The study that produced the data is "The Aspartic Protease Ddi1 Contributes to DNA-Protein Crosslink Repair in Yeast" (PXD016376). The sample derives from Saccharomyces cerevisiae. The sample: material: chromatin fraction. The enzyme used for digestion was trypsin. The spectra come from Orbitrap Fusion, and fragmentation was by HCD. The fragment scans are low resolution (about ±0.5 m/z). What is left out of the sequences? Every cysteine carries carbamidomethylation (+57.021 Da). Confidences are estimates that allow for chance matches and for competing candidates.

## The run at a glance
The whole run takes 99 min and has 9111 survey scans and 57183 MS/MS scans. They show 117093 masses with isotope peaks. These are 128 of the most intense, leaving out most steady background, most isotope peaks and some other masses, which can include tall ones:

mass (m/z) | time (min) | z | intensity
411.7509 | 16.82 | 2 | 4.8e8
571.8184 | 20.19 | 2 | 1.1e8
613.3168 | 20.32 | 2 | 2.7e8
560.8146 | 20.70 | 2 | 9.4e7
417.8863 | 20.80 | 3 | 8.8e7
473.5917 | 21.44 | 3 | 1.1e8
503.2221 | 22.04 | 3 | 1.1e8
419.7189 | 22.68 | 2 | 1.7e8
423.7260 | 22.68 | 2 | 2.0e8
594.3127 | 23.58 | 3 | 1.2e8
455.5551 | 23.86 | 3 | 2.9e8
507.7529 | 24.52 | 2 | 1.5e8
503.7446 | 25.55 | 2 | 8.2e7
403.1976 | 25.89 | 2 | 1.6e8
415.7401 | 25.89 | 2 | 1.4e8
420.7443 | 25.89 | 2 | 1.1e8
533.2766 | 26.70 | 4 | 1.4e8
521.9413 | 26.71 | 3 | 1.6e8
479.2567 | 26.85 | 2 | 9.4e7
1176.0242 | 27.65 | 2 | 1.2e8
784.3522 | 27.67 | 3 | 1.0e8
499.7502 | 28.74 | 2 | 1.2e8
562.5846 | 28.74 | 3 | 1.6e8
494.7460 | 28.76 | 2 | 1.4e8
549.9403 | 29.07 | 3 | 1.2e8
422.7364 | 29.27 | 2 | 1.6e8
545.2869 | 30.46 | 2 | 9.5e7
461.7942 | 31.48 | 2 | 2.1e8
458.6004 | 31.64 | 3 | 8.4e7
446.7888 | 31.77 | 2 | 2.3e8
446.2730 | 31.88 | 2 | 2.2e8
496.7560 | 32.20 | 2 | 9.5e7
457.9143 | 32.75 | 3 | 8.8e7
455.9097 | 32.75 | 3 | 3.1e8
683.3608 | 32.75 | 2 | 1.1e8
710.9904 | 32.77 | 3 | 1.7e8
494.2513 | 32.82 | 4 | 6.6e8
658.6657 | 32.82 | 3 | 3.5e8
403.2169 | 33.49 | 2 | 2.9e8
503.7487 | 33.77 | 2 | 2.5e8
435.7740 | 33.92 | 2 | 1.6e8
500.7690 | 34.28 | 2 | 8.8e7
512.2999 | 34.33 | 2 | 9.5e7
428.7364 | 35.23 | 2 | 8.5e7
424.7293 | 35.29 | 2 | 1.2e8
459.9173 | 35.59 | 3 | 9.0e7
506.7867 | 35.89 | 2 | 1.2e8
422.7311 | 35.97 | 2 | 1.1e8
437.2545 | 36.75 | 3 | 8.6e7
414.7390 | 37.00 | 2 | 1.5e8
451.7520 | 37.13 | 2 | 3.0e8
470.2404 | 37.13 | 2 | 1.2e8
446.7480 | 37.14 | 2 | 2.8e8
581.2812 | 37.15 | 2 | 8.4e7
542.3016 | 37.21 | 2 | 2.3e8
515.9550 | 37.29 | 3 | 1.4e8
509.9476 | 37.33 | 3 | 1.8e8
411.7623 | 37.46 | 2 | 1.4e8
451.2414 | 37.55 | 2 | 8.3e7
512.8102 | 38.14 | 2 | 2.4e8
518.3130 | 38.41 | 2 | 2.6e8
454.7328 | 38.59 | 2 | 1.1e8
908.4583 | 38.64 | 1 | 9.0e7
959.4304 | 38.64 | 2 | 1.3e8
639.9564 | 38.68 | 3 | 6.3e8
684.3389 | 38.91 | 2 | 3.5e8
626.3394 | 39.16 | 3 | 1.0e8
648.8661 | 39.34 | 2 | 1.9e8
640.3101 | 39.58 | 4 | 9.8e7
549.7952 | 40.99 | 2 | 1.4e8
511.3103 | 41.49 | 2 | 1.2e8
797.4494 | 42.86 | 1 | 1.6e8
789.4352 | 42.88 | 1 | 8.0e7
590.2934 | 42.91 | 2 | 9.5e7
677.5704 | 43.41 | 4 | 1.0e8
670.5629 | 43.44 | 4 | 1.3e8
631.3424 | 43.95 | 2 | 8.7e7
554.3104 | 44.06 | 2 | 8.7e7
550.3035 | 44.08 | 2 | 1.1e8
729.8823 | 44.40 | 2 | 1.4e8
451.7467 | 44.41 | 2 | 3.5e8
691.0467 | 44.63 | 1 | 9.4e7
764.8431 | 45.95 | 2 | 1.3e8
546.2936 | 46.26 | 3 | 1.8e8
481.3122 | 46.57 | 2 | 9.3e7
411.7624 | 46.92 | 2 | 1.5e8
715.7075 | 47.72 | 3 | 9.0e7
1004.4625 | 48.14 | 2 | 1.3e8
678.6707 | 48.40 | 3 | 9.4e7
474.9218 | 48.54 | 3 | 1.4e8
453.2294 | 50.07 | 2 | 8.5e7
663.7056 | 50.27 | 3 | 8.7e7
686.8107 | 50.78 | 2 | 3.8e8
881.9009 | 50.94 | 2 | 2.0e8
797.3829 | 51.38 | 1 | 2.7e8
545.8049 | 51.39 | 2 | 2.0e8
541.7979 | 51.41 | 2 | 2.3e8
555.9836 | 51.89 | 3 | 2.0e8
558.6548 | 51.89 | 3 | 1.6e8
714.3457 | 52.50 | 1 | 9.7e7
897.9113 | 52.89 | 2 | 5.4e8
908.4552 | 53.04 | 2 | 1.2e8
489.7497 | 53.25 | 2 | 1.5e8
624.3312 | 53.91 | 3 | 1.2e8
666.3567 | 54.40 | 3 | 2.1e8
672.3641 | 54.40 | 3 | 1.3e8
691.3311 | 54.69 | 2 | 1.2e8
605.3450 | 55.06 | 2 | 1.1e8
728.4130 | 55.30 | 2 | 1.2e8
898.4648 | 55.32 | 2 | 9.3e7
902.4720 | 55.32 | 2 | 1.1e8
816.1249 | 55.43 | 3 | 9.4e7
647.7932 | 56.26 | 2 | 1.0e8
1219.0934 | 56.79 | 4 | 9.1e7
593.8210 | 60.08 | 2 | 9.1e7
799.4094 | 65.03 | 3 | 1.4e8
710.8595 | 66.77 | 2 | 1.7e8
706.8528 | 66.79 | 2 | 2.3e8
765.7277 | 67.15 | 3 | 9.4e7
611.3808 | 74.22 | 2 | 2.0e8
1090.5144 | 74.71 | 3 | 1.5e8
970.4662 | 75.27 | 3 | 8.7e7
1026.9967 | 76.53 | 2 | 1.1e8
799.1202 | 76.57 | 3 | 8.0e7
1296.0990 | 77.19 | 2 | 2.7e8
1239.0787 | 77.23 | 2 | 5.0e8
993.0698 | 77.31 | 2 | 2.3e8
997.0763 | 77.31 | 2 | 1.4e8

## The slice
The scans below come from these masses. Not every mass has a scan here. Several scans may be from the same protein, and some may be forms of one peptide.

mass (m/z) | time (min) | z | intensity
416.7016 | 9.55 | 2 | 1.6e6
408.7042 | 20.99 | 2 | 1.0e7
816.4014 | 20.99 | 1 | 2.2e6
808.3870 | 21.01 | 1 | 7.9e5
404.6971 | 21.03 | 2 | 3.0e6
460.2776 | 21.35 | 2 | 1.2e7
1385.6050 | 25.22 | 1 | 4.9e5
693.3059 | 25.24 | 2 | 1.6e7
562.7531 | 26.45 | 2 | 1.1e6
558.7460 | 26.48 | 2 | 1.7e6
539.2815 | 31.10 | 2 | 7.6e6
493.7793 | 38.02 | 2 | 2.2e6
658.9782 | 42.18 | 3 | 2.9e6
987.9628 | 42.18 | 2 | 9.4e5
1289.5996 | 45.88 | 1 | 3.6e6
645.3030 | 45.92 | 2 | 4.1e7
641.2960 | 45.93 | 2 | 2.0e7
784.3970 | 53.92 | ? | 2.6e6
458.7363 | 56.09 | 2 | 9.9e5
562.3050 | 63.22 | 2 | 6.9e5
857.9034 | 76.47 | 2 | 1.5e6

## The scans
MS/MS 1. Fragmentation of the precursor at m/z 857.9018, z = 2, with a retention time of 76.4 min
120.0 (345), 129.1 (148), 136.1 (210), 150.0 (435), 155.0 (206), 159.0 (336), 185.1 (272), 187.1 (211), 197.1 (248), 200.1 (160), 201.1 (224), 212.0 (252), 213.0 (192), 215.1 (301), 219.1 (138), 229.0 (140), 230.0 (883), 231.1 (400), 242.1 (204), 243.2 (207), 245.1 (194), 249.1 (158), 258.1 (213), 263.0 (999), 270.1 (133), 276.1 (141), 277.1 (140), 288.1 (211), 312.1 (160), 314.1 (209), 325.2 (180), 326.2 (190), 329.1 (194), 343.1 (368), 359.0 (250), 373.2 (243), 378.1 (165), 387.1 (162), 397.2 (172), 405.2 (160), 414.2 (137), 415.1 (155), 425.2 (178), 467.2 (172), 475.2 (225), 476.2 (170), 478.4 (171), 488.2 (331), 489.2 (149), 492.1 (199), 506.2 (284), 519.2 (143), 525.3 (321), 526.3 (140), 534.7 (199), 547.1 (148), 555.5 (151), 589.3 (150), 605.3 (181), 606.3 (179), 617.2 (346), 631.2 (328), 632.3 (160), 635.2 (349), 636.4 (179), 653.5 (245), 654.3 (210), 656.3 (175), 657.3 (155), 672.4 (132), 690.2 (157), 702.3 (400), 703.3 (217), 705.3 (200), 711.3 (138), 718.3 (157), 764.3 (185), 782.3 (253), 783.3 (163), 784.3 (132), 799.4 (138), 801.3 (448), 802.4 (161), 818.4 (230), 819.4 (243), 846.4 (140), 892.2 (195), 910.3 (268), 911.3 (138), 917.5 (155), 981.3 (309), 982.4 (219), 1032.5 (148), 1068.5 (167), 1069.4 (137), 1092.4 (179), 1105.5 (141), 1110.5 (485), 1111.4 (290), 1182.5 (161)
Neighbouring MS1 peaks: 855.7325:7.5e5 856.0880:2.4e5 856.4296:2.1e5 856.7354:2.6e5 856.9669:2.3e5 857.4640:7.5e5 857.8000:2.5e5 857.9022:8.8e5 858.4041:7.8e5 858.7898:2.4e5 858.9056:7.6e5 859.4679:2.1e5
Top hit: AGETFEFQAEITQLM 99%
Protein: ATP-dependent molecular chaperone HSC82 (HSC82, P15108)
Ion assignments:
m/z 120.0: imm(F)
m/z 129.1: b2
m/z 150.0: y1
m/z 230.0: a3
m/z 245.1: y2-H2O
m/z 258.1: b3
m/z 263.0: y2
m/z 359.0: b4
m/z 373.2: y3-H2O
m/z 475.2: y4-NH3
m/z 488.2: b5-H2O
m/z 492.1: y4
m/z 506.2: b5
m/z 605.3: y5
m/z 617.2: b6-H2O
m/z 635.2: b6
m/z 636.4: b6 M+1
m/z 764.3: b7-H2O
m/z 782.3: b7
m/z 783.3: b7 M+1
m/z 910.3: b8
m/z 911.3: b8 M+1
m/z 981.3: b9
m/z 982.4: b9 M+1
m/z 1092.4: b10-H2O
m/z 1110.5: b10
m/z 1111.4: b10 M+1

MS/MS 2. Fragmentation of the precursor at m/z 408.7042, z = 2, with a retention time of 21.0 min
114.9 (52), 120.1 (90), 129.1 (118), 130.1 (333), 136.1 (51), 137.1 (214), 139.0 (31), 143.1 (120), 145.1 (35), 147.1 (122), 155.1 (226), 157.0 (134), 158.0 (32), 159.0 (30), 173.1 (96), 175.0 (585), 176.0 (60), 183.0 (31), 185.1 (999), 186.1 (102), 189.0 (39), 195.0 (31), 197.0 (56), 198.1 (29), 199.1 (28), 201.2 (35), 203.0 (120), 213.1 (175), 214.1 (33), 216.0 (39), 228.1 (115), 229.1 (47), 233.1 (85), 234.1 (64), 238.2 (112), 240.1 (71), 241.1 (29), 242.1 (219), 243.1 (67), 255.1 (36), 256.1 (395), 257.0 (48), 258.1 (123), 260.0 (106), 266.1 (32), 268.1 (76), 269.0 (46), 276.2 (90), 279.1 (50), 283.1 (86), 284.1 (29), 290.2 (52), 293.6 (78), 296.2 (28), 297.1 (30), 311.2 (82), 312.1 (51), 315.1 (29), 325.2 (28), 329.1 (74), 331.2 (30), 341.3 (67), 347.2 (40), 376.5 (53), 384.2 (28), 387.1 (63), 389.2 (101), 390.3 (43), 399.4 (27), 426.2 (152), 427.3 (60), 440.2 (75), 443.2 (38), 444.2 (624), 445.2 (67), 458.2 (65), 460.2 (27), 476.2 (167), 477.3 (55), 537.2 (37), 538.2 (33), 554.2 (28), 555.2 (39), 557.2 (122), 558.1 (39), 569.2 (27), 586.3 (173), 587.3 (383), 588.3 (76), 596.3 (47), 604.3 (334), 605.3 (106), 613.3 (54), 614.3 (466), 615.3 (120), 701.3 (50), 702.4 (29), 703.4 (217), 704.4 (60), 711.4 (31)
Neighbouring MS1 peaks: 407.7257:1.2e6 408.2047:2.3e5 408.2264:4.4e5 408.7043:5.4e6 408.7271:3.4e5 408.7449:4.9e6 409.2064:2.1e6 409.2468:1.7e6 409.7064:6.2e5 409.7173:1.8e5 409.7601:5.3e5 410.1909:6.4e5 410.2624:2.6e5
Top hit: DSGIGMTK(+8) 99%
Protein: ATP-dependent molecular chaperone HSC82 (HSC82, P15108) (or a close relative)
Ion assignments:
m/z 137.1: y1-H2O
m/z 155.1: y1
m/z 175.0: a2
m/z 185.1: b2-H2O
m/z 203.0: b2
m/z 242.1: b3-H2O
m/z 256.1: y2
m/z 260.0: b3
m/z 387.1: y3
m/z 426.2: y4-H2O
m/z 444.2: y4
m/z 445.2: y4 M+1
m/z 557.2: y5
m/z 558.1: y5 M+1
m/z 596.3: y6-H2O
m/z 614.3: y6
m/z 615.3: y6 M+1
m/z 701.3: y7
m/z 702.4: y7 M+1

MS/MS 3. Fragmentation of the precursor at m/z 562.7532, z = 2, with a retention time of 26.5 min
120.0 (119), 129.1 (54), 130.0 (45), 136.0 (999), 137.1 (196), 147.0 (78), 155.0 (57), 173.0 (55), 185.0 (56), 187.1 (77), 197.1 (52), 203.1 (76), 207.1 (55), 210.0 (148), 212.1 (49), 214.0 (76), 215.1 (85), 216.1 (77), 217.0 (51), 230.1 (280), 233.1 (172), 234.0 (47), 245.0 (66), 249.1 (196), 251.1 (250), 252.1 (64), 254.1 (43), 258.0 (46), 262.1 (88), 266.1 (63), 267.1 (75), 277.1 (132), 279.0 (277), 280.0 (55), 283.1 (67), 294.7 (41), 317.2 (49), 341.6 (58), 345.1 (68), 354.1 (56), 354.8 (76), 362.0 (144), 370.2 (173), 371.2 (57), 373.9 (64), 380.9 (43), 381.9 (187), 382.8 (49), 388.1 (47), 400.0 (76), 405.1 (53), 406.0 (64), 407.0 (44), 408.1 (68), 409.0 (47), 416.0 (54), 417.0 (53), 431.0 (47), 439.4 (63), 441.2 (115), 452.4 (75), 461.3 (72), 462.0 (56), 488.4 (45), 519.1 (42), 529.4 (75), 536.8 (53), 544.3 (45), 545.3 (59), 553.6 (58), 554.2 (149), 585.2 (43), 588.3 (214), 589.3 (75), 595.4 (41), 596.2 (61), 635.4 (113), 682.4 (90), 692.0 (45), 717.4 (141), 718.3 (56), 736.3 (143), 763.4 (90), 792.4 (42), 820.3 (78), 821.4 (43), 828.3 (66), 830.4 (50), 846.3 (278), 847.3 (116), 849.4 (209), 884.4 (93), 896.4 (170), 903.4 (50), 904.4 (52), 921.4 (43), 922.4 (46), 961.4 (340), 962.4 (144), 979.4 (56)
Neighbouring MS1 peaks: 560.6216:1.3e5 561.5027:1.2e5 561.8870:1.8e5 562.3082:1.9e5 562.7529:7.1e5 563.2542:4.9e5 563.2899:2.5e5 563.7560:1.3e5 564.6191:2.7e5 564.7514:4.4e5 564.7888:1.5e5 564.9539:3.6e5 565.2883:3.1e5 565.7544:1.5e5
Top hit: YDEEFASQK(+8) 99%
Protein: Carboxypeptidase Y (PRC1, P00729)
Ion assignments:
m/z 120.0: imm(F)
m/z 155.0: y1
m/z 251.1: a2
m/z 262.1: b2-NH3
m/z 266.1: y2-NH3
m/z 279.0: b2
m/z 283.1: y2
m/z 370.2: y3
m/z 371.2: y3 M+1
m/z 408.1: b3
m/z 441.2: y4
m/z 519.1: b4-H2O
m/z 588.3: y5
m/z 589.3: y5 M+1
m/z 717.4: y6
m/z 718.3: y6 M+1
m/z 828.3: y7-H2O
m/z 846.3: y7
m/z 847.3: y7 M+1
m/z 961.4: y8
m/z 962.4: y8 M+1

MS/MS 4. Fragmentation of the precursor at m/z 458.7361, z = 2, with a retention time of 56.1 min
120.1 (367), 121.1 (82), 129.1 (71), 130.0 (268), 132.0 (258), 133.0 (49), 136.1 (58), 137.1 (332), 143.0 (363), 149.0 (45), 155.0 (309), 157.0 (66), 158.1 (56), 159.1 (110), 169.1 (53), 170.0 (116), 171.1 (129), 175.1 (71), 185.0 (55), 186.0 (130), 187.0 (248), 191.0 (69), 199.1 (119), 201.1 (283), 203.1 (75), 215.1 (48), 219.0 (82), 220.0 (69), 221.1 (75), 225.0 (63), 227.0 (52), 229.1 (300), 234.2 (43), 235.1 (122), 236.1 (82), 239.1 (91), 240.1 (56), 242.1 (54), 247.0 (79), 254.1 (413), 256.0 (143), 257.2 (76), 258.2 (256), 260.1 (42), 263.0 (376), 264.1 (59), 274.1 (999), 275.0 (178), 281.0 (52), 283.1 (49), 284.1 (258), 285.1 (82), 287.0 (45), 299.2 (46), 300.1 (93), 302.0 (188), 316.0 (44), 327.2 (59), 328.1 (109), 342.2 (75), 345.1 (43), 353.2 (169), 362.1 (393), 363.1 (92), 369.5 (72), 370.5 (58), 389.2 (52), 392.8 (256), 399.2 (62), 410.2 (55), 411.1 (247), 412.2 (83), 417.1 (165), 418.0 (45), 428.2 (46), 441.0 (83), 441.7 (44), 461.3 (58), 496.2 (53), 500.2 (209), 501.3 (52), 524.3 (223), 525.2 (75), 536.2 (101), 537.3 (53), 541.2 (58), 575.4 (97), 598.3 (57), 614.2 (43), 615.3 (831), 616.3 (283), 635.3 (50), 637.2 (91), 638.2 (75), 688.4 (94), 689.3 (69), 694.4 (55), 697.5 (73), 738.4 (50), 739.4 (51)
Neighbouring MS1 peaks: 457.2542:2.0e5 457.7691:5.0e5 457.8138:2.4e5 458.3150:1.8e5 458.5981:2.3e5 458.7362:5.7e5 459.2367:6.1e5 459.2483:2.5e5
Top hit: DWDFVVK(+8) 99%
Protein: Carboxypeptidase Y (PRC1, P00729)
Ion assignments:
m/z 120.1: imm(F)
m/z 137.1: y1-H2O
m/z 155.0: y1
m/z 159.1: imm(W)
m/z 254.1: y2
m/z 274.1: a2
m/z 284.1: b2-H2O
m/z 302.0: b2
m/z 353.2: y3
m/z 417.1: b3
m/z 418.0: b3 M+1
m/z 500.2: y4
m/z 501.3: y4 M+1
m/z 615.3: y5
m/z 616.3: y5 M+1

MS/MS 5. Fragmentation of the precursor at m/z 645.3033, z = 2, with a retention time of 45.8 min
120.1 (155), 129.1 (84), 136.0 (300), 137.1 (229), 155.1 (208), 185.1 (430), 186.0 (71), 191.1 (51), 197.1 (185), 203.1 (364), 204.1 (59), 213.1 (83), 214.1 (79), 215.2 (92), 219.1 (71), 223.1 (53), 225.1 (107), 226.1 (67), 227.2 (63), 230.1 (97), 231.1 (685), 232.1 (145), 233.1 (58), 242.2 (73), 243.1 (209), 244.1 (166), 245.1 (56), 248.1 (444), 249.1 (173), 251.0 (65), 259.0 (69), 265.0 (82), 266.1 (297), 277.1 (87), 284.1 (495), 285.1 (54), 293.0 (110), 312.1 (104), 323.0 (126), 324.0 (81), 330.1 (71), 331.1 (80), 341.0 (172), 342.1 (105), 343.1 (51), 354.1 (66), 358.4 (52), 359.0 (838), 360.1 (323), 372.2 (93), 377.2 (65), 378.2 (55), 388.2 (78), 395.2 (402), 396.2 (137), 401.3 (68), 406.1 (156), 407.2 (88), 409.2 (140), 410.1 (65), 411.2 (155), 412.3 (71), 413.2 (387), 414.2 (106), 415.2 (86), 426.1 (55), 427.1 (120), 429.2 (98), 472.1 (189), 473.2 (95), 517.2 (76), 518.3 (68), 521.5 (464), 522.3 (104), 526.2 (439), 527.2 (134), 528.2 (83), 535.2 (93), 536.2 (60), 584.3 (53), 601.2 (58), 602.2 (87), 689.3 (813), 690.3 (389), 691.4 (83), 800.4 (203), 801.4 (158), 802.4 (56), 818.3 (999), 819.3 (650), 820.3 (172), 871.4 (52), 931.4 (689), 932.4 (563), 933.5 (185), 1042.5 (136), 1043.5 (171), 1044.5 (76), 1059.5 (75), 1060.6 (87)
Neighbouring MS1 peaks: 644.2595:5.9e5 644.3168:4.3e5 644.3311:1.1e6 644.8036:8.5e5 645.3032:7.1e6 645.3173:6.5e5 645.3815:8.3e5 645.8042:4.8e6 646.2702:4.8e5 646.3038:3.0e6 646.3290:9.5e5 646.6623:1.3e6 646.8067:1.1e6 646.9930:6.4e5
Top hit: DDQLEYLEEK(+8) 99%
Protein: ATP-dependent molecular chaperone HSC82 (HSC82, P15108) (or a close relative)
Ion assignments:
m/z 136.0: imm(Y)
m/z 155.1: y1
m/z 203.1: a2
m/z 213.1: b2-H2O
m/z 231.1: b2
m/z 266.1: y2-H2O
m/z 284.1: y2
m/z 331.1: a3
m/z 341.0: b3-H2O
m/z 359.0: b3
m/z 395.2: y3-H2O
m/z 396.2: y3-H2O M+1
m/z 413.2: y3
m/z 414.2: y3 M+1
m/z 472.1: b4
m/z 526.2: y4
m/z 527.2: y4 M+1
m/z 584.3: b5-NH3
m/z 601.2: b5
m/z 689.3: y5
m/z 690.3: y5 M+1
m/z 800.4: y6-H2O
m/z 818.3: y6
m/z 819.3: y6 M+1
m/z 931.4: y7
m/z 1042.5: y8-NH3
m/z 1059.5: y8

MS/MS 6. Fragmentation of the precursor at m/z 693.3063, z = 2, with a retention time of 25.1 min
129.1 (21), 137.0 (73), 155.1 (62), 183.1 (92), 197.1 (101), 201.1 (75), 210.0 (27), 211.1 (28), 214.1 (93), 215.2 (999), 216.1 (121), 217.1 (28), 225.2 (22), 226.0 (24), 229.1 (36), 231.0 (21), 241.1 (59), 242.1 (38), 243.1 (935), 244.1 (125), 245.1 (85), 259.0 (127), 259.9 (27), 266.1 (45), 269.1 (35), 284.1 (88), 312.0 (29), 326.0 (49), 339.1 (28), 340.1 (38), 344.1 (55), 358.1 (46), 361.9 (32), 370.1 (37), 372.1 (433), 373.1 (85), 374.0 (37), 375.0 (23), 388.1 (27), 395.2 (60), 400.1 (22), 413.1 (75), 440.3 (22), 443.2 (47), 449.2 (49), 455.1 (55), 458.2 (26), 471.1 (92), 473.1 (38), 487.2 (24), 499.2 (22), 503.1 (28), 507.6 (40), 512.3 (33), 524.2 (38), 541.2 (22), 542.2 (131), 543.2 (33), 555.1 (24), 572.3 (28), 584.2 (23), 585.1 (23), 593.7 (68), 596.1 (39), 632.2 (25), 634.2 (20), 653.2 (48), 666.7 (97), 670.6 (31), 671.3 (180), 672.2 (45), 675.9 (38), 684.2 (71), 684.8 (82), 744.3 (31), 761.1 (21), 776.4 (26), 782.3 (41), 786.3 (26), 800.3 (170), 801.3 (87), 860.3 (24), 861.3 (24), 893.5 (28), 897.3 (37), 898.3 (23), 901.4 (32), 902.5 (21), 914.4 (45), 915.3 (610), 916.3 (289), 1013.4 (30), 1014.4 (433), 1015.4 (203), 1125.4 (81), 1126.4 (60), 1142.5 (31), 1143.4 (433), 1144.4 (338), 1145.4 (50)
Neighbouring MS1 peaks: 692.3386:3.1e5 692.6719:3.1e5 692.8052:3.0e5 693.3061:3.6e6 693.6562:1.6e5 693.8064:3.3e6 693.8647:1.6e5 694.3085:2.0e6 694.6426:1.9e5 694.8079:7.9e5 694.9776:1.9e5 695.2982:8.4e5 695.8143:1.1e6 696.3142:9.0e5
Top hit: LEEVDEEEEEK(+8) 99%
Protein: ATP-dependent molecular chaperone HSC82 (HSC82, P15108)
Ion assignments:
m/z 137.0: y1-H2O
m/z 155.1: y1
m/z 215.2: a2
m/z 225.2: b2-H2O
m/z 243.1: b2
m/z 266.1: y2-H2O
m/z 284.1: y2
m/z 344.1: a3
m/z 372.1: b3
m/z 373.1: b3 M+1
m/z 395.2: y3-H2O
m/z 413.1: y3
m/z 443.2: a4
m/z 471.1: b4
m/z 524.2: y4-H2O
m/z 542.2: y4
m/z 543.2: y4 M+1
m/z 671.3: y5
m/z 672.2: y5 M+1
m/z 782.3: y6-H2O
m/z 800.3: y6
m/z 801.3: y6 M+1
m/z 897.3: y7-H2O
m/z 915.3: y7
m/z 916.3: y7 M+1
m/z 1014.4: y8
m/z 1015.4: y8 M+1
m/z 1125.4: y9-H2O
m/z 1143.4: y9
m/z 1144.4: y9 M+1

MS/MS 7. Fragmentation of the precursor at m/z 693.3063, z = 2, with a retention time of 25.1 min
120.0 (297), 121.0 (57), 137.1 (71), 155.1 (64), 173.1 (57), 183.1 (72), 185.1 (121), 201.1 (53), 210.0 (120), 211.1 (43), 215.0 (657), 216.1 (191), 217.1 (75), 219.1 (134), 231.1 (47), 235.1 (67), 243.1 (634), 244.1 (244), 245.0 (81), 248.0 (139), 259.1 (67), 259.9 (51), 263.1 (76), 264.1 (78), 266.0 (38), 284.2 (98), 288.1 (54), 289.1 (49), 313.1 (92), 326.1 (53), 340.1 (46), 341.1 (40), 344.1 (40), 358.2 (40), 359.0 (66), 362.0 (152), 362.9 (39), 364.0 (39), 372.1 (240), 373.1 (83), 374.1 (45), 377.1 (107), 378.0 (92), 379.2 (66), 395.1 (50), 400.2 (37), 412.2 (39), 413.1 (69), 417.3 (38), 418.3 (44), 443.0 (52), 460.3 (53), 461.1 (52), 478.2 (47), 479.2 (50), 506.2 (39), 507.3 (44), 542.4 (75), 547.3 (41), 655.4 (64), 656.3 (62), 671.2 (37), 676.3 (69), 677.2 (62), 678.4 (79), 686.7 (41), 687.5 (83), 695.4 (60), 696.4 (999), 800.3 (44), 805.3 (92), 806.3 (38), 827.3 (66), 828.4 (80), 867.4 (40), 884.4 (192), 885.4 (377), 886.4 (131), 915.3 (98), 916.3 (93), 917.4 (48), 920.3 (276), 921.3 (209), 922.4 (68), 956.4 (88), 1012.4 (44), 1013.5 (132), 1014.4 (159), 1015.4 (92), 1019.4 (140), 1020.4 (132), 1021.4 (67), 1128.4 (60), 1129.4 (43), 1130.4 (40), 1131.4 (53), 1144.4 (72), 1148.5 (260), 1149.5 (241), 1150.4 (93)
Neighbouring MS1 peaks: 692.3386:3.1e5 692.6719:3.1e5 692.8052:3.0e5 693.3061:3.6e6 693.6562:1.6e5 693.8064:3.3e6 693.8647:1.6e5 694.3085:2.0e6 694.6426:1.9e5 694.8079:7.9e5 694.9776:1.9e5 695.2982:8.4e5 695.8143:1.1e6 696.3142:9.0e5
The same precursor as scan 6 and at about the same time. The peaks in common include that scan's y1, y2, y3, y4, y5, y6, y7 and y8.
Top hit: LEEVDEEEEEK(+8) 99%
Protein: ATP-dependent molecular chaperone HSC82 (HSC82, P15108)
Ion assignments:
m/z 137.1: y1-H2O
m/z 155.1: y1
m/z 215.0: a2
m/z 243.1: b2
m/z 284.2: y2
m/z 344.1: a3
m/z 372.1: b3
m/z 373.1: b3 M+1
m/z 395.1: y3-H2O
m/z 413.1: y3
m/z 542.4: y4
m/z 671.2: y5
m/z 800.3: y6
m/z 915.3: y7
m/z 1014.4: y8
m/z 1015.4: y8 M+1

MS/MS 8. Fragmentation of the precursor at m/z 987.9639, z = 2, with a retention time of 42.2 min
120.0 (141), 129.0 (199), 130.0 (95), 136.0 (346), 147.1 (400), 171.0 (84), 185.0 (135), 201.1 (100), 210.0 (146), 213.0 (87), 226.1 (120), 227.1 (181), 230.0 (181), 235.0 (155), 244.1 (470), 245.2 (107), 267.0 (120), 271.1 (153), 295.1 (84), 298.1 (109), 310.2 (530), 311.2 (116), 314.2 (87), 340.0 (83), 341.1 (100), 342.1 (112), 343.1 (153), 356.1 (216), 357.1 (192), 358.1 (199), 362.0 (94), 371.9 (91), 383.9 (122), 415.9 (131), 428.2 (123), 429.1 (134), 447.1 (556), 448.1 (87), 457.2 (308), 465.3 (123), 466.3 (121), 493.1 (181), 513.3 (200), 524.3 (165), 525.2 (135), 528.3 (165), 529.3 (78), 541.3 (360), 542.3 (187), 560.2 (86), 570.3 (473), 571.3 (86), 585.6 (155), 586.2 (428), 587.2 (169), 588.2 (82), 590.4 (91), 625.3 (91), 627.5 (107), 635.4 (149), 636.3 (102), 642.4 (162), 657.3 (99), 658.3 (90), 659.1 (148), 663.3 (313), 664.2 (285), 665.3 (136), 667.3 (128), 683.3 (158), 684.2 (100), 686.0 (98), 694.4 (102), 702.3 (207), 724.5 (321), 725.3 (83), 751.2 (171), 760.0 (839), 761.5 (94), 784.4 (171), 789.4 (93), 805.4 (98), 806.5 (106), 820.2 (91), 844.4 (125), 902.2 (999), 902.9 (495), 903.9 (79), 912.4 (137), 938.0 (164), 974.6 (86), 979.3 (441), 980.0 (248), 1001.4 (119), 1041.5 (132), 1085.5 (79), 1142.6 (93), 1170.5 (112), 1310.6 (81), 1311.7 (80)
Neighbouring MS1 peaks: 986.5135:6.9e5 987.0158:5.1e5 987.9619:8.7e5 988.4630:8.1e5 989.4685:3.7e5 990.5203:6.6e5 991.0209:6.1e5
Top hit: RNPSDITQEEYNAFYK 98%
Protein: ATP-dependent molecular chaperone HSC82 (HSC82, P15108) (or a close relative)
Ion assignments:
m/z 120.0: imm(F)
m/z 129.0: a1 or y1-H2O
m/z 136.0: imm(Y)
m/z 147.1: y1
m/z 271.1: b2
m/z 310.2: y2
m/z 457.2: y3
m/z 528.3: y4
m/z 529.3: y4 M+1
m/z 570.3: b5
m/z 571.3: b5 M+1
m/z 625.3: y5-NH3
m/z 642.4: y5
m/z 683.3: b6
m/z 724.5: b12++
m/z 760.0: b13++
m/z 784.4: b7
m/z 805.4: y6
m/z 912.4: b8
m/z 979.3: prec-H2O++
m/z 1041.5: b9
m/z 1170.5: b10

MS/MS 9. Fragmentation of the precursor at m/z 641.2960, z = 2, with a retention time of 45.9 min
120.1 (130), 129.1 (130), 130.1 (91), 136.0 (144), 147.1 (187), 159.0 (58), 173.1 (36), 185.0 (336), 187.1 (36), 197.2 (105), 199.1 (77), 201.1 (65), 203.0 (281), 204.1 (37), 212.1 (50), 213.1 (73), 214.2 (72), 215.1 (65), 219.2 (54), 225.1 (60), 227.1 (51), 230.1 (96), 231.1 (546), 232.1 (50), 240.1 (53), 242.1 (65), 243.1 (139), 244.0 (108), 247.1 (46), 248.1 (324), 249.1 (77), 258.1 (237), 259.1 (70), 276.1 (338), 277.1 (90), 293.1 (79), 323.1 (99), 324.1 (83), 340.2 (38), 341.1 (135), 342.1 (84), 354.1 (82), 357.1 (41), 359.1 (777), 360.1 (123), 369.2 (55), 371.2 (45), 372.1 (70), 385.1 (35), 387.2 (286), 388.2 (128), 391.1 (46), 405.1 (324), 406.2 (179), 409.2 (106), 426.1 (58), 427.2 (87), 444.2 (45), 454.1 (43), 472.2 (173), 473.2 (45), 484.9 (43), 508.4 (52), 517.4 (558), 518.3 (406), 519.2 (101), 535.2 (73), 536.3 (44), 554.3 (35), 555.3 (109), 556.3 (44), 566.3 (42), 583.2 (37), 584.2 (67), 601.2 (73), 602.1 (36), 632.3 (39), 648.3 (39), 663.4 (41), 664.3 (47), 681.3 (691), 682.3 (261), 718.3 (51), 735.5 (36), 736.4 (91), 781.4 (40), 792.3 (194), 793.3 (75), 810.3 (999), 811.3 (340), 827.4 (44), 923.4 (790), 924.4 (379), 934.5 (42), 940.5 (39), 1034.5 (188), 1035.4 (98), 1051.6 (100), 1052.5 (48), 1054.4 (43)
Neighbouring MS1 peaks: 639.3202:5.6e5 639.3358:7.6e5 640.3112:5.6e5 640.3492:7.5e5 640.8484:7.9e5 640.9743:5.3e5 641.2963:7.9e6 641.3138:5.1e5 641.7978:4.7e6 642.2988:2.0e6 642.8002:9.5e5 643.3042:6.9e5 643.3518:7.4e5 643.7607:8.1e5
Compared with scan 5, this peptide measures about 8.01 Da lighter. The peaks in common include that scan's b2, b3, b4 and b5. Moved by the same mass: that scan's y1 to 147.1, y2 to 276.1, y3 to 405.1, y4 to 518.3, y5 to 681.3.
Top hit: DDQLEYLEEK 99%
Protein: ATP-dependent molecular chaperone HSC82 (HSC82, P15108) (or a close relative)
Ion assignments:
m/z 129.1: y1-H2O
m/z 136.0: imm(Y)
m/z 147.1: y1
m/z 203.0: a2
m/z 213.1: b2-H2O
m/z 231.1: b2
m/z 258.1: y2-H2O
m/z 276.1: y2
m/z 341.1: b3-H2O
m/z 359.1: b3
m/z 360.1: b3 M+1
m/z 387.2: y3-H2O
m/z 405.1: y3
m/z 444.2: a4
m/z 454.1: b4-H2O
m/z 472.2: b4
m/z 473.2: b4 M+1
m/z 518.3: y4
m/z 519.2: y4 M+1
m/z 583.2: b5-H2O
m/z 584.2: b5-NH3
m/z 601.2: b5
m/z 602.1: b5 M+1
m/z 663.4: y5-H2O
m/z 664.3: y5-NH3
m/z 681.3: y5
m/z 682.3: y5 M+1
m/z 792.3: y6-H2O
m/z 810.3: y6
m/z 811.3: y6 M+1
m/z 923.4: y7
m/z 924.4: y7 M+1
m/z 1034.5: y8-NH3
m/z 1035.4: y8-NH3 M+1
m/z 1051.6: y8
m/z 1052.5: y8 M+1

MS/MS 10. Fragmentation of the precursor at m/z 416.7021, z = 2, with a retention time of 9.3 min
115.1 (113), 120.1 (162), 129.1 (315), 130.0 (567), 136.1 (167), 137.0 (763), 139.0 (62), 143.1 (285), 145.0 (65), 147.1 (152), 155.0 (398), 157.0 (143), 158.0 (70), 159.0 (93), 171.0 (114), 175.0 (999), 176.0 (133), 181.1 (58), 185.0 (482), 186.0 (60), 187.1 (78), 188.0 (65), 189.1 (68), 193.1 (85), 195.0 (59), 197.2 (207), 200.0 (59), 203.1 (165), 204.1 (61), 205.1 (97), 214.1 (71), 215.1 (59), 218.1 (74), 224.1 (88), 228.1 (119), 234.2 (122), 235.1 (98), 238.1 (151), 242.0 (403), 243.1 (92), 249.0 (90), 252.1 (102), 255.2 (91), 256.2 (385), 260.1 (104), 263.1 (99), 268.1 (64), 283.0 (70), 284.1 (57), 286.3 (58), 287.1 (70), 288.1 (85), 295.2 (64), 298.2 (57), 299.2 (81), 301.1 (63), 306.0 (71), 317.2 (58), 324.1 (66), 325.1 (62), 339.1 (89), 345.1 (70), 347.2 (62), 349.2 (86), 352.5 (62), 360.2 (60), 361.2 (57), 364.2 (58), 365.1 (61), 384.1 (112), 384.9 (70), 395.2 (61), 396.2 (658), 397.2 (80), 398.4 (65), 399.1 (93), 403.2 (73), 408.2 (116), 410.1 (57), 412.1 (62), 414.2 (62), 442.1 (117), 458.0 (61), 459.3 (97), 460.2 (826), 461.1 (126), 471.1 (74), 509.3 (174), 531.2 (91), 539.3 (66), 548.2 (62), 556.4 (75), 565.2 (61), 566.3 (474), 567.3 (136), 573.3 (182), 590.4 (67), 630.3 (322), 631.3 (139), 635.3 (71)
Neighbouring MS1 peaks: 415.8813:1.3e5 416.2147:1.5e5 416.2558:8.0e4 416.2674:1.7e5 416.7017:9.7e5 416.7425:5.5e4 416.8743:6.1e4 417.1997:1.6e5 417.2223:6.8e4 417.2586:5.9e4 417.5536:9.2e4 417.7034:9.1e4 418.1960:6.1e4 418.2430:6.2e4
Compared with scan 2, the neutral mass is about 16.00 Da heavier. Shared peaks include scan 2's b2, b3, y1 and y2. Shifted by that mass: that scan's y3 to 403.2, y4 to 460.2, y5 to 573.3, y6 to 630.3.
Top hit: DSGIGM(ox)TK(+8) 99%
Protein: ATP-dependent molecular chaperone HSC82 (HSC82, P15108) (or a close relative)
Ion assignments:
m/z 137.0: y1-H2O
m/z 155.0: y1
m/z 175.0: a2
m/z 185.0: b2-H2O
m/z 203.1: b2
m/z 238.1: y2-H2O
m/z 242.0: b3-H2O
m/z 256.2: y2
m/z 260.1: b3
m/z 403.2: y3
m/z 412.1: b5-H2O
m/z 442.1: y4-H2O
m/z 460.2: y4
m/z 461.1: y4 M+1
m/z 573.3: y5
m/z 630.3: y6
m/z 631.3: y6 M+1

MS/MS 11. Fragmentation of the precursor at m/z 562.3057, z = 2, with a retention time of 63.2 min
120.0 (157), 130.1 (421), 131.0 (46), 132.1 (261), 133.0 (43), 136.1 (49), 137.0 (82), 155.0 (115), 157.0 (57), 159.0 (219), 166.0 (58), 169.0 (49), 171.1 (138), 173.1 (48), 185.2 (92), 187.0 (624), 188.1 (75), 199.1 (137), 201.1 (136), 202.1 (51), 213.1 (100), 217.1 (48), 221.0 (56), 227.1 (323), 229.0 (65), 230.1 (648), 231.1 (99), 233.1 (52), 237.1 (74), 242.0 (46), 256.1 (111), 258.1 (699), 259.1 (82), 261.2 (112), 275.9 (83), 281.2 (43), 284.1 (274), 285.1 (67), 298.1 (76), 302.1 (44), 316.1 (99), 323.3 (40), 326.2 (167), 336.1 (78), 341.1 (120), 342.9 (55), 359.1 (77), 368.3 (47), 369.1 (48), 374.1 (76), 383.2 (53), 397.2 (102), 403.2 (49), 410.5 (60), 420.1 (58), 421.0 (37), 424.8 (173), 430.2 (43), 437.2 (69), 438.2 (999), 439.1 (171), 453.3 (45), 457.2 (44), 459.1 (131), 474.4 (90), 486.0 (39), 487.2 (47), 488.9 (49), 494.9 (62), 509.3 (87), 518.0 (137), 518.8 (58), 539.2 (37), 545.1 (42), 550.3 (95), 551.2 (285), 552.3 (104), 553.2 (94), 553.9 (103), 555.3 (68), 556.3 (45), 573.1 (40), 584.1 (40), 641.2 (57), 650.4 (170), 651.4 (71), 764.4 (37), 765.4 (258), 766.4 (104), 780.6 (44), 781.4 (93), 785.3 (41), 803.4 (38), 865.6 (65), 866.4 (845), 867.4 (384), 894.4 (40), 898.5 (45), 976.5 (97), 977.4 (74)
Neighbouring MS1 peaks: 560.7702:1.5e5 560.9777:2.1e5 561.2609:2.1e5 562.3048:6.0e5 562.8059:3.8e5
Top hit: AWTDVLPWK(+8) 99%
Protein: Carboxypeptidase Y (PRC1, P00729)
Ion assignments:
m/z 137.0: y1-H2O
m/z 155.0: y1
m/z 159.0: imm(W)
m/z 230.1: a2
m/z 258.1: b2
m/z 341.1: b3-H2O or y2
m/z 359.1: b3
m/z 438.2: y3
m/z 439.1: y3 M+1
m/z 551.2: y4
m/z 552.3: y4 M+1
m/z 555.3: b5-H2O
m/z 573.1: b5
m/z 650.4: y5
m/z 651.4: y5 M+1
m/z 765.4: y6
m/z 766.4: y6 M+1
m/z 866.4: y7
m/z 867.4: y7 M+1

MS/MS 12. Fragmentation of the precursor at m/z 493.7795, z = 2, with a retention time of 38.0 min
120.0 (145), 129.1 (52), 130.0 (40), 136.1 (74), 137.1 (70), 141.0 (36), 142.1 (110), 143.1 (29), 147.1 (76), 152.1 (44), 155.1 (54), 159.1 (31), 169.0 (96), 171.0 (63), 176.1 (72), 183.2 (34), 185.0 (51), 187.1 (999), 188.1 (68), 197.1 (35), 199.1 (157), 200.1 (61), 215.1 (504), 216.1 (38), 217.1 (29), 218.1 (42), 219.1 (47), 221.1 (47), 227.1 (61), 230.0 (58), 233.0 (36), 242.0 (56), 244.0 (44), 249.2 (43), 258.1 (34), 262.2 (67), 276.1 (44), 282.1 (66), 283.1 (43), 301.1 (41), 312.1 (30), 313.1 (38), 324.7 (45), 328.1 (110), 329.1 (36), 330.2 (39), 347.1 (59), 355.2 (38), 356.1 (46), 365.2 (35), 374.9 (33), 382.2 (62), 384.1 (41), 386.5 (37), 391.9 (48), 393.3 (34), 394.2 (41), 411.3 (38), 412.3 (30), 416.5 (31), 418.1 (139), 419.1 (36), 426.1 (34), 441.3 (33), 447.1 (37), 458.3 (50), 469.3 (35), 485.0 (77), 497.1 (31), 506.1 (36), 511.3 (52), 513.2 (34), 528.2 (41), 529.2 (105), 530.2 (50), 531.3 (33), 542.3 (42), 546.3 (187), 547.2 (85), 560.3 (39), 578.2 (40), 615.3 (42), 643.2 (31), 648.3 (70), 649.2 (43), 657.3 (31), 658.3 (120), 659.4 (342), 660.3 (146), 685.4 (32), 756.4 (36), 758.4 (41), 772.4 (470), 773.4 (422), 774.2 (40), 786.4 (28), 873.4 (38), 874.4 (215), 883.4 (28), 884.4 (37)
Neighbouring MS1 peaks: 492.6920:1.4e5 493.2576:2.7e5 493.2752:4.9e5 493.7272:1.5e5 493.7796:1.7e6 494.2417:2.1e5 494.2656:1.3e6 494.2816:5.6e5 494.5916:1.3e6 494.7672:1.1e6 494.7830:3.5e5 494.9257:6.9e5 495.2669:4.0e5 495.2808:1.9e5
Top hit: DVLLQAAEK 99%
Protein: Carboxypeptidase Y (PRC1, P00729)
Ion assignments:
m/z 147.1: y1
m/z 187.1: a2
m/z 197.1: b2-H2O
m/z 215.1: b2
m/z 258.1: y2-H2O
m/z 276.1: y2
m/z 328.1: b3
m/z 347.1: y3
m/z 418.1: y4
m/z 419.1: y4 M+1
m/z 528.2: y5-H2O
m/z 529.2: y5-NH3
m/z 530.2: y5-NH3 M+1
m/z 546.3: y5
m/z 547.2: y5 M+1
m/z 659.4: y6
m/z 660.3: y6 M+1
m/z 772.4: y7

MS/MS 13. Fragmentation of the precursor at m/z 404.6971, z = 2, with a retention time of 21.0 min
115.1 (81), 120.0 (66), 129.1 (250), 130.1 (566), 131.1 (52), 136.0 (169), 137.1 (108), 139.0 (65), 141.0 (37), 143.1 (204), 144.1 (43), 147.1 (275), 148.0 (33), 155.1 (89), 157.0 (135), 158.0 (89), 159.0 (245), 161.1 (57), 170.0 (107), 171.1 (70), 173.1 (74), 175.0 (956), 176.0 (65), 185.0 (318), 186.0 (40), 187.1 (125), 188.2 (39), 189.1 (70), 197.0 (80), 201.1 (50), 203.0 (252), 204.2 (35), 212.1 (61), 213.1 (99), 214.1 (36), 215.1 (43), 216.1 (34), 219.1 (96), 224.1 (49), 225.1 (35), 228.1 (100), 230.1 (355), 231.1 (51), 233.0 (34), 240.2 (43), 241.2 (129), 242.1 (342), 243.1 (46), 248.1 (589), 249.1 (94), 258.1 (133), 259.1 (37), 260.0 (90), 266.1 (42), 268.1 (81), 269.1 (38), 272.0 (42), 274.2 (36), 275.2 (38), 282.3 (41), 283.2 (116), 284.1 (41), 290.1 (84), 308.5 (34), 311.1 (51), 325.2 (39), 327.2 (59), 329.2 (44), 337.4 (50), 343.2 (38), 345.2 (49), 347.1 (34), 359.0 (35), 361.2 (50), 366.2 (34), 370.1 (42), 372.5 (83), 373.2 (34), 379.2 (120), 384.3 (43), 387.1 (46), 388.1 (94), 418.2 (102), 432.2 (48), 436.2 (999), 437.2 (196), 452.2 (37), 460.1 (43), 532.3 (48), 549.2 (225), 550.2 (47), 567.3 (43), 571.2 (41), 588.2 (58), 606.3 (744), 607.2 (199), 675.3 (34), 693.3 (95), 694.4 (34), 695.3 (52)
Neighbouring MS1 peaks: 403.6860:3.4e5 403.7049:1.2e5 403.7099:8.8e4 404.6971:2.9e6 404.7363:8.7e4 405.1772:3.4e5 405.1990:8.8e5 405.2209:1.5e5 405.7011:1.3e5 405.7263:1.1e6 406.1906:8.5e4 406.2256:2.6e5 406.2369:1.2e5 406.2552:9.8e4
Relative to scan 2, the neutral mass is about 8.01 Da lighter. The peaks in common include scan 2's b2 and b3. Shifted by that mass: scan 2's y1 to 147.1, y2 to 248.1, y3 to 379.2, y4 to 436.2, y5 to 549.2.
Top hit: DSGIGMTK 99%
Protein: ATP-dependent molecular chaperone HSC82 (HSC82, P15108) (or a close relative)
Ion assignments:
m/z 129.1: y1-H2O
m/z 130.1: y1-NH3
m/z 147.1: y1
m/z 175.0: a2
m/z 185.0: b2-H2O
m/z 203.0: b2
m/z 230.1: y2-H2O
m/z 242.1: b3-H2O
m/z 248.1: y2
m/z 260.0: b3
m/z 361.2: y3-H2O
m/z 373.2: b4
m/z 379.2: y3
m/z 418.2: y4-H2O
m/z 436.2: y4
m/z 437.2: y4 M+1
m/z 532.3: y5-NH3
m/z 549.2: y5
m/z 550.2: y5 M+1
m/z 606.3: y6
m/z 607.2: y6 M+1
m/z 675.3: y7-H2O
m/z 693.3: y7
m/z 694.4: y7 M+1

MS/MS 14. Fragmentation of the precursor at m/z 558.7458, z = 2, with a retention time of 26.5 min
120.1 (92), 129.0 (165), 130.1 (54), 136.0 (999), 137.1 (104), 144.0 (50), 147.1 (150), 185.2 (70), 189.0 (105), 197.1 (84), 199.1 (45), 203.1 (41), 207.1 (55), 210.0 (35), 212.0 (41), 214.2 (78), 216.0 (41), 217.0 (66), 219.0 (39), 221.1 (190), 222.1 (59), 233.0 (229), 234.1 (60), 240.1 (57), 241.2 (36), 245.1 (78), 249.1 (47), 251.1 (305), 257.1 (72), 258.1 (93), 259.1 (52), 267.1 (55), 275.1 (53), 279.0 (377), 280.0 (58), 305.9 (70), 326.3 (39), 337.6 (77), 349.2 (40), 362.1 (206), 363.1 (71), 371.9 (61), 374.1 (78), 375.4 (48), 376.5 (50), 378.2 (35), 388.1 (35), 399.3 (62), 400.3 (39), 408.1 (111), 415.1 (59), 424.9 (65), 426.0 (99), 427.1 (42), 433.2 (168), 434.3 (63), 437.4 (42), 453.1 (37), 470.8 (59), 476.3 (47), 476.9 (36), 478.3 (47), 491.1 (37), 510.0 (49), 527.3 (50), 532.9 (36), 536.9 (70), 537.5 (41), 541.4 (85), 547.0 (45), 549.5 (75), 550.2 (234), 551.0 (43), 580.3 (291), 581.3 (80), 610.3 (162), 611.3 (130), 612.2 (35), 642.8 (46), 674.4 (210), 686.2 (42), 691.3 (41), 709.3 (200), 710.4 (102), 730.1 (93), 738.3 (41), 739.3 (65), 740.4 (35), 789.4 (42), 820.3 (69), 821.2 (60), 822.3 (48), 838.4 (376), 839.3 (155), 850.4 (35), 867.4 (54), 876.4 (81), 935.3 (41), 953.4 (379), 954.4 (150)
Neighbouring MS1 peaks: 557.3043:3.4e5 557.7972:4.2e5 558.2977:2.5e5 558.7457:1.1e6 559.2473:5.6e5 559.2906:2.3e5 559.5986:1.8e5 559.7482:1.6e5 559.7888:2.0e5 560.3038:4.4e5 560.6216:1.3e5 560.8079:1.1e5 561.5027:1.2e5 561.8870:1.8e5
Relative to scan 3, the neutral mass is about 8.01 Da lighter. Recurring here: that scan's b2 and b3. Moved by the same mass: that scan's y1 to 147.1, y2 to 275.1, y3 to 362.1, y4 to 433.2, y5 to 580.3.
Top hit: YDEEFASQK 99%
Protein: Carboxypeptidase Y (PRC1, P00729)
Ion assignments:
m/z 120.1: imm(F)
m/z 129.0: y1-H2O
m/z 147.1: y1
m/z 251.1: a2
m/z 257.1: y2-H2O
m/z 258.1: y2-NH3
m/z 275.1: y2
m/z 279.0: b2
m/z 362.1: y3
m/z 363.1: y3 M+1
m/z 408.1: b3
m/z 433.2: y4
m/z 434.3: y4 M+1
m/z 580.3: y5
m/z 581.3: y5 M+1
m/z 691.3: y6-H2O
m/z 709.3: y6
m/z 710.4: y6 M+1
m/z 820.3: y7-H2O
m/z 838.4: y7
m/z 839.3: y7 M+1
m/z 935.3: y8-H2O
m/z 953.4: y8
m/z 954.4: y8 M+1

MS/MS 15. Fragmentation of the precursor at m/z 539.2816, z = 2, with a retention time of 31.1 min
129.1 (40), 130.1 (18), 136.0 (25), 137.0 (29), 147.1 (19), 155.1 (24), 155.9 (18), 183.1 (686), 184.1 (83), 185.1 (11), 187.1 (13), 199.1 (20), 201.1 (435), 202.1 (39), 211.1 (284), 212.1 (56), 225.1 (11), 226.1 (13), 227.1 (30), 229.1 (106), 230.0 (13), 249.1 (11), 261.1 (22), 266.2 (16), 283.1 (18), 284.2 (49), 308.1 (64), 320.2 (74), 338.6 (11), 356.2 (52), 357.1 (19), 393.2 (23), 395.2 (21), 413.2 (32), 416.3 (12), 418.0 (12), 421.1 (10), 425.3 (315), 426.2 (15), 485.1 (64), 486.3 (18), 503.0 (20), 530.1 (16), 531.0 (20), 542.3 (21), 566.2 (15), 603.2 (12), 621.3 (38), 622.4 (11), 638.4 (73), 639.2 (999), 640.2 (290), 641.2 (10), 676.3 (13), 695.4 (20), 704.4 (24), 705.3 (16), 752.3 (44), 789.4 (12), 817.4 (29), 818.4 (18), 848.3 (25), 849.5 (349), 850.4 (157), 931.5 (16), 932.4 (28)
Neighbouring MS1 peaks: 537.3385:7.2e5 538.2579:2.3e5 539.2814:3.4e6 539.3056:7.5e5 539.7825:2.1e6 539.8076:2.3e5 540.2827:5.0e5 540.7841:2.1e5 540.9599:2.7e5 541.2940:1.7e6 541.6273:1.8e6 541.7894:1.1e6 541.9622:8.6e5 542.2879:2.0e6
Top hit: EVPIPEEEK(+8) 99%
Protein: ATP-dependent molecular chaperone HSC82 (HSC82, P15108) (or a close relative)
Ion assignments:
m/z 137.0: y1-H2O
m/z 155.1: y1
m/z 201.1: a2
m/z 211.1: b2-H2O
m/z 229.1: b2
m/z 284.2: y2
m/z 308.1: b3-H2O
m/z 320.2: y5++
m/z 395.2: y3-H2O
m/z 413.2: y3
m/z 425.3: y7++
m/z 542.3: y4
m/z 621.3: y5-H2O
m/z 622.4: y5-H2O M+1
m/z 639.2: y5
m/z 640.2: y5 M+1
m/z 752.3: y6
m/z 849.5: y7
m/z 850.4: y7 M+1

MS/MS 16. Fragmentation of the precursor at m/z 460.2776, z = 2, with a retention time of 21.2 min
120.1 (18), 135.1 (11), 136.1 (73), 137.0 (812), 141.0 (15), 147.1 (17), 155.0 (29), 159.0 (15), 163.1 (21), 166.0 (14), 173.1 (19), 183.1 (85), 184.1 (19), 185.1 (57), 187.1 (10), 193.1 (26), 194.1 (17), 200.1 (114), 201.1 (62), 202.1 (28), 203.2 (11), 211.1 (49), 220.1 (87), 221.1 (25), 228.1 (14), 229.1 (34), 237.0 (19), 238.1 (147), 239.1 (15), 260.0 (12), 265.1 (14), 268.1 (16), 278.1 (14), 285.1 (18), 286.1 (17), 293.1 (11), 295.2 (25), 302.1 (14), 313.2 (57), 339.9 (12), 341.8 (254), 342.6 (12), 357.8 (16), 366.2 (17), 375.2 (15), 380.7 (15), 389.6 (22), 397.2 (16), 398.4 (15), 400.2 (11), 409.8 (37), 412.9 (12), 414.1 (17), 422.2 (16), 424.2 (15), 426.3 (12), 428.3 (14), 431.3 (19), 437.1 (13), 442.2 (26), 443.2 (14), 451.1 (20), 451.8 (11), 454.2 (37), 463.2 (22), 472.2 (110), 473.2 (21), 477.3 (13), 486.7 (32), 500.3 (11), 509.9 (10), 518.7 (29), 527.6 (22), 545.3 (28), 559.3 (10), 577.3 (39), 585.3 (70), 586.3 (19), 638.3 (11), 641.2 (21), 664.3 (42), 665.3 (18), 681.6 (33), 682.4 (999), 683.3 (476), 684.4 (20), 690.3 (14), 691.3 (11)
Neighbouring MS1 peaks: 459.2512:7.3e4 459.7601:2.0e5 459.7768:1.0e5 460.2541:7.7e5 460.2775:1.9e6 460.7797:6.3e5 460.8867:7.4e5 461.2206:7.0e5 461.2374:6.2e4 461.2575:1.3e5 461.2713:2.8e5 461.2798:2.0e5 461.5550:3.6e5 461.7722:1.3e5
Top hit: TK(+8)PLWTR(+10) 99%
Protein: ATP-dependent molecular chaperone HSC82 (HSC82, P15108) (or a close relative)
Ion assignments:
m/z 185.1: y1
m/z 220.1: b2-H2O
m/z 238.1: b2
m/z 341.8: y5++
m/z 409.8: y6++
m/z 454.2: y3-H2O
m/z 472.2: y3
m/z 473.2: y3 M+1
m/z 585.3: y4
m/z 586.3: y4 M+1
m/z 664.3: y5-H2O
m/z 682.4: y5
m/z 683.3: y5 M+1

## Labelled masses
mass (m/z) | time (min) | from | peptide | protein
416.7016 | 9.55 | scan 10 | DSGIGM(ox)TK(+8) | HSC82 (or a close relative)
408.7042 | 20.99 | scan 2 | DSGIGMTK(+8) | HSC82 (or a close relative)
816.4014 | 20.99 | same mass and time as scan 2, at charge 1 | DSGIGMTK(+8) | HSC82 (or a close relative)
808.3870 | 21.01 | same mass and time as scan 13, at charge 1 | DSGIGMTK | HSC82 (or a close relative)
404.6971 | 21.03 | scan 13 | DSGIGMTK | HSC82 (or a close relative)
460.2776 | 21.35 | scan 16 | TK(+8)PLWTR(+10) | HSC82 (or a close relative)
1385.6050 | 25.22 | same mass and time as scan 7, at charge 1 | LEEVDEEEEEK(+8) | HSC82
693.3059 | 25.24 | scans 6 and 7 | LEEVDEEEEEK(+8) | HSC82
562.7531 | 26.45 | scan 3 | YDEEFASQK(+8) | PRC1
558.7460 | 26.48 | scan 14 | YDEEFASQK | PRC1
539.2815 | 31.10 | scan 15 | EVPIPEEEK(+8) | HSC82 (or a close relative)
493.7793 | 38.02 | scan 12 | DVLLQAAEK | PRC1
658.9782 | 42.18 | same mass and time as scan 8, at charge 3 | RNPSDITQEEYNAFYK | HSC82 (or a close relative)
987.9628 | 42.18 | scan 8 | RNPSDITQEEYNAFYK | HSC82 (or a close relative)
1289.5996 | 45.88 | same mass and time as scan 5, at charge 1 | DDQLEYLEEK(+8) | HSC82 (or a close relative)
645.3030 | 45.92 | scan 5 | DDQLEYLEEK(+8) | HSC82 (or a close relative)
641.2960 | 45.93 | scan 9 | DDQLEYLEEK | HSC82 (or a close relative)
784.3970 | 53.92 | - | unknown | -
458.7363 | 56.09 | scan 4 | DWDFVVK(+8) | PRC1
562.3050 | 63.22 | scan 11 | AWTDVLPWK(+8) | PRC1
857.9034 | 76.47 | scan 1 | AGETFEFQAEITQLM | HSC82

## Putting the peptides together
- Scans 1, 2, 5, 6, 7, 8, 9, 10, 13, 15 and 16: 7 peptides of ATP-dependent molecular chaperone HSC82 (HSC82, P15108). These scans cover residues 2-16, 79-86, 179-188, 216-224, 239-249 and 269-290 of its 705 residues. 5 of the peptides could also come from a close relative.
- Scans 3, 4, 11, 12 and 14: 4 peptides of Carboxypeptidase Y (PRC1, P00729). These scans cover residues 32-40, 93-99 and 459-476 of its 532 residues.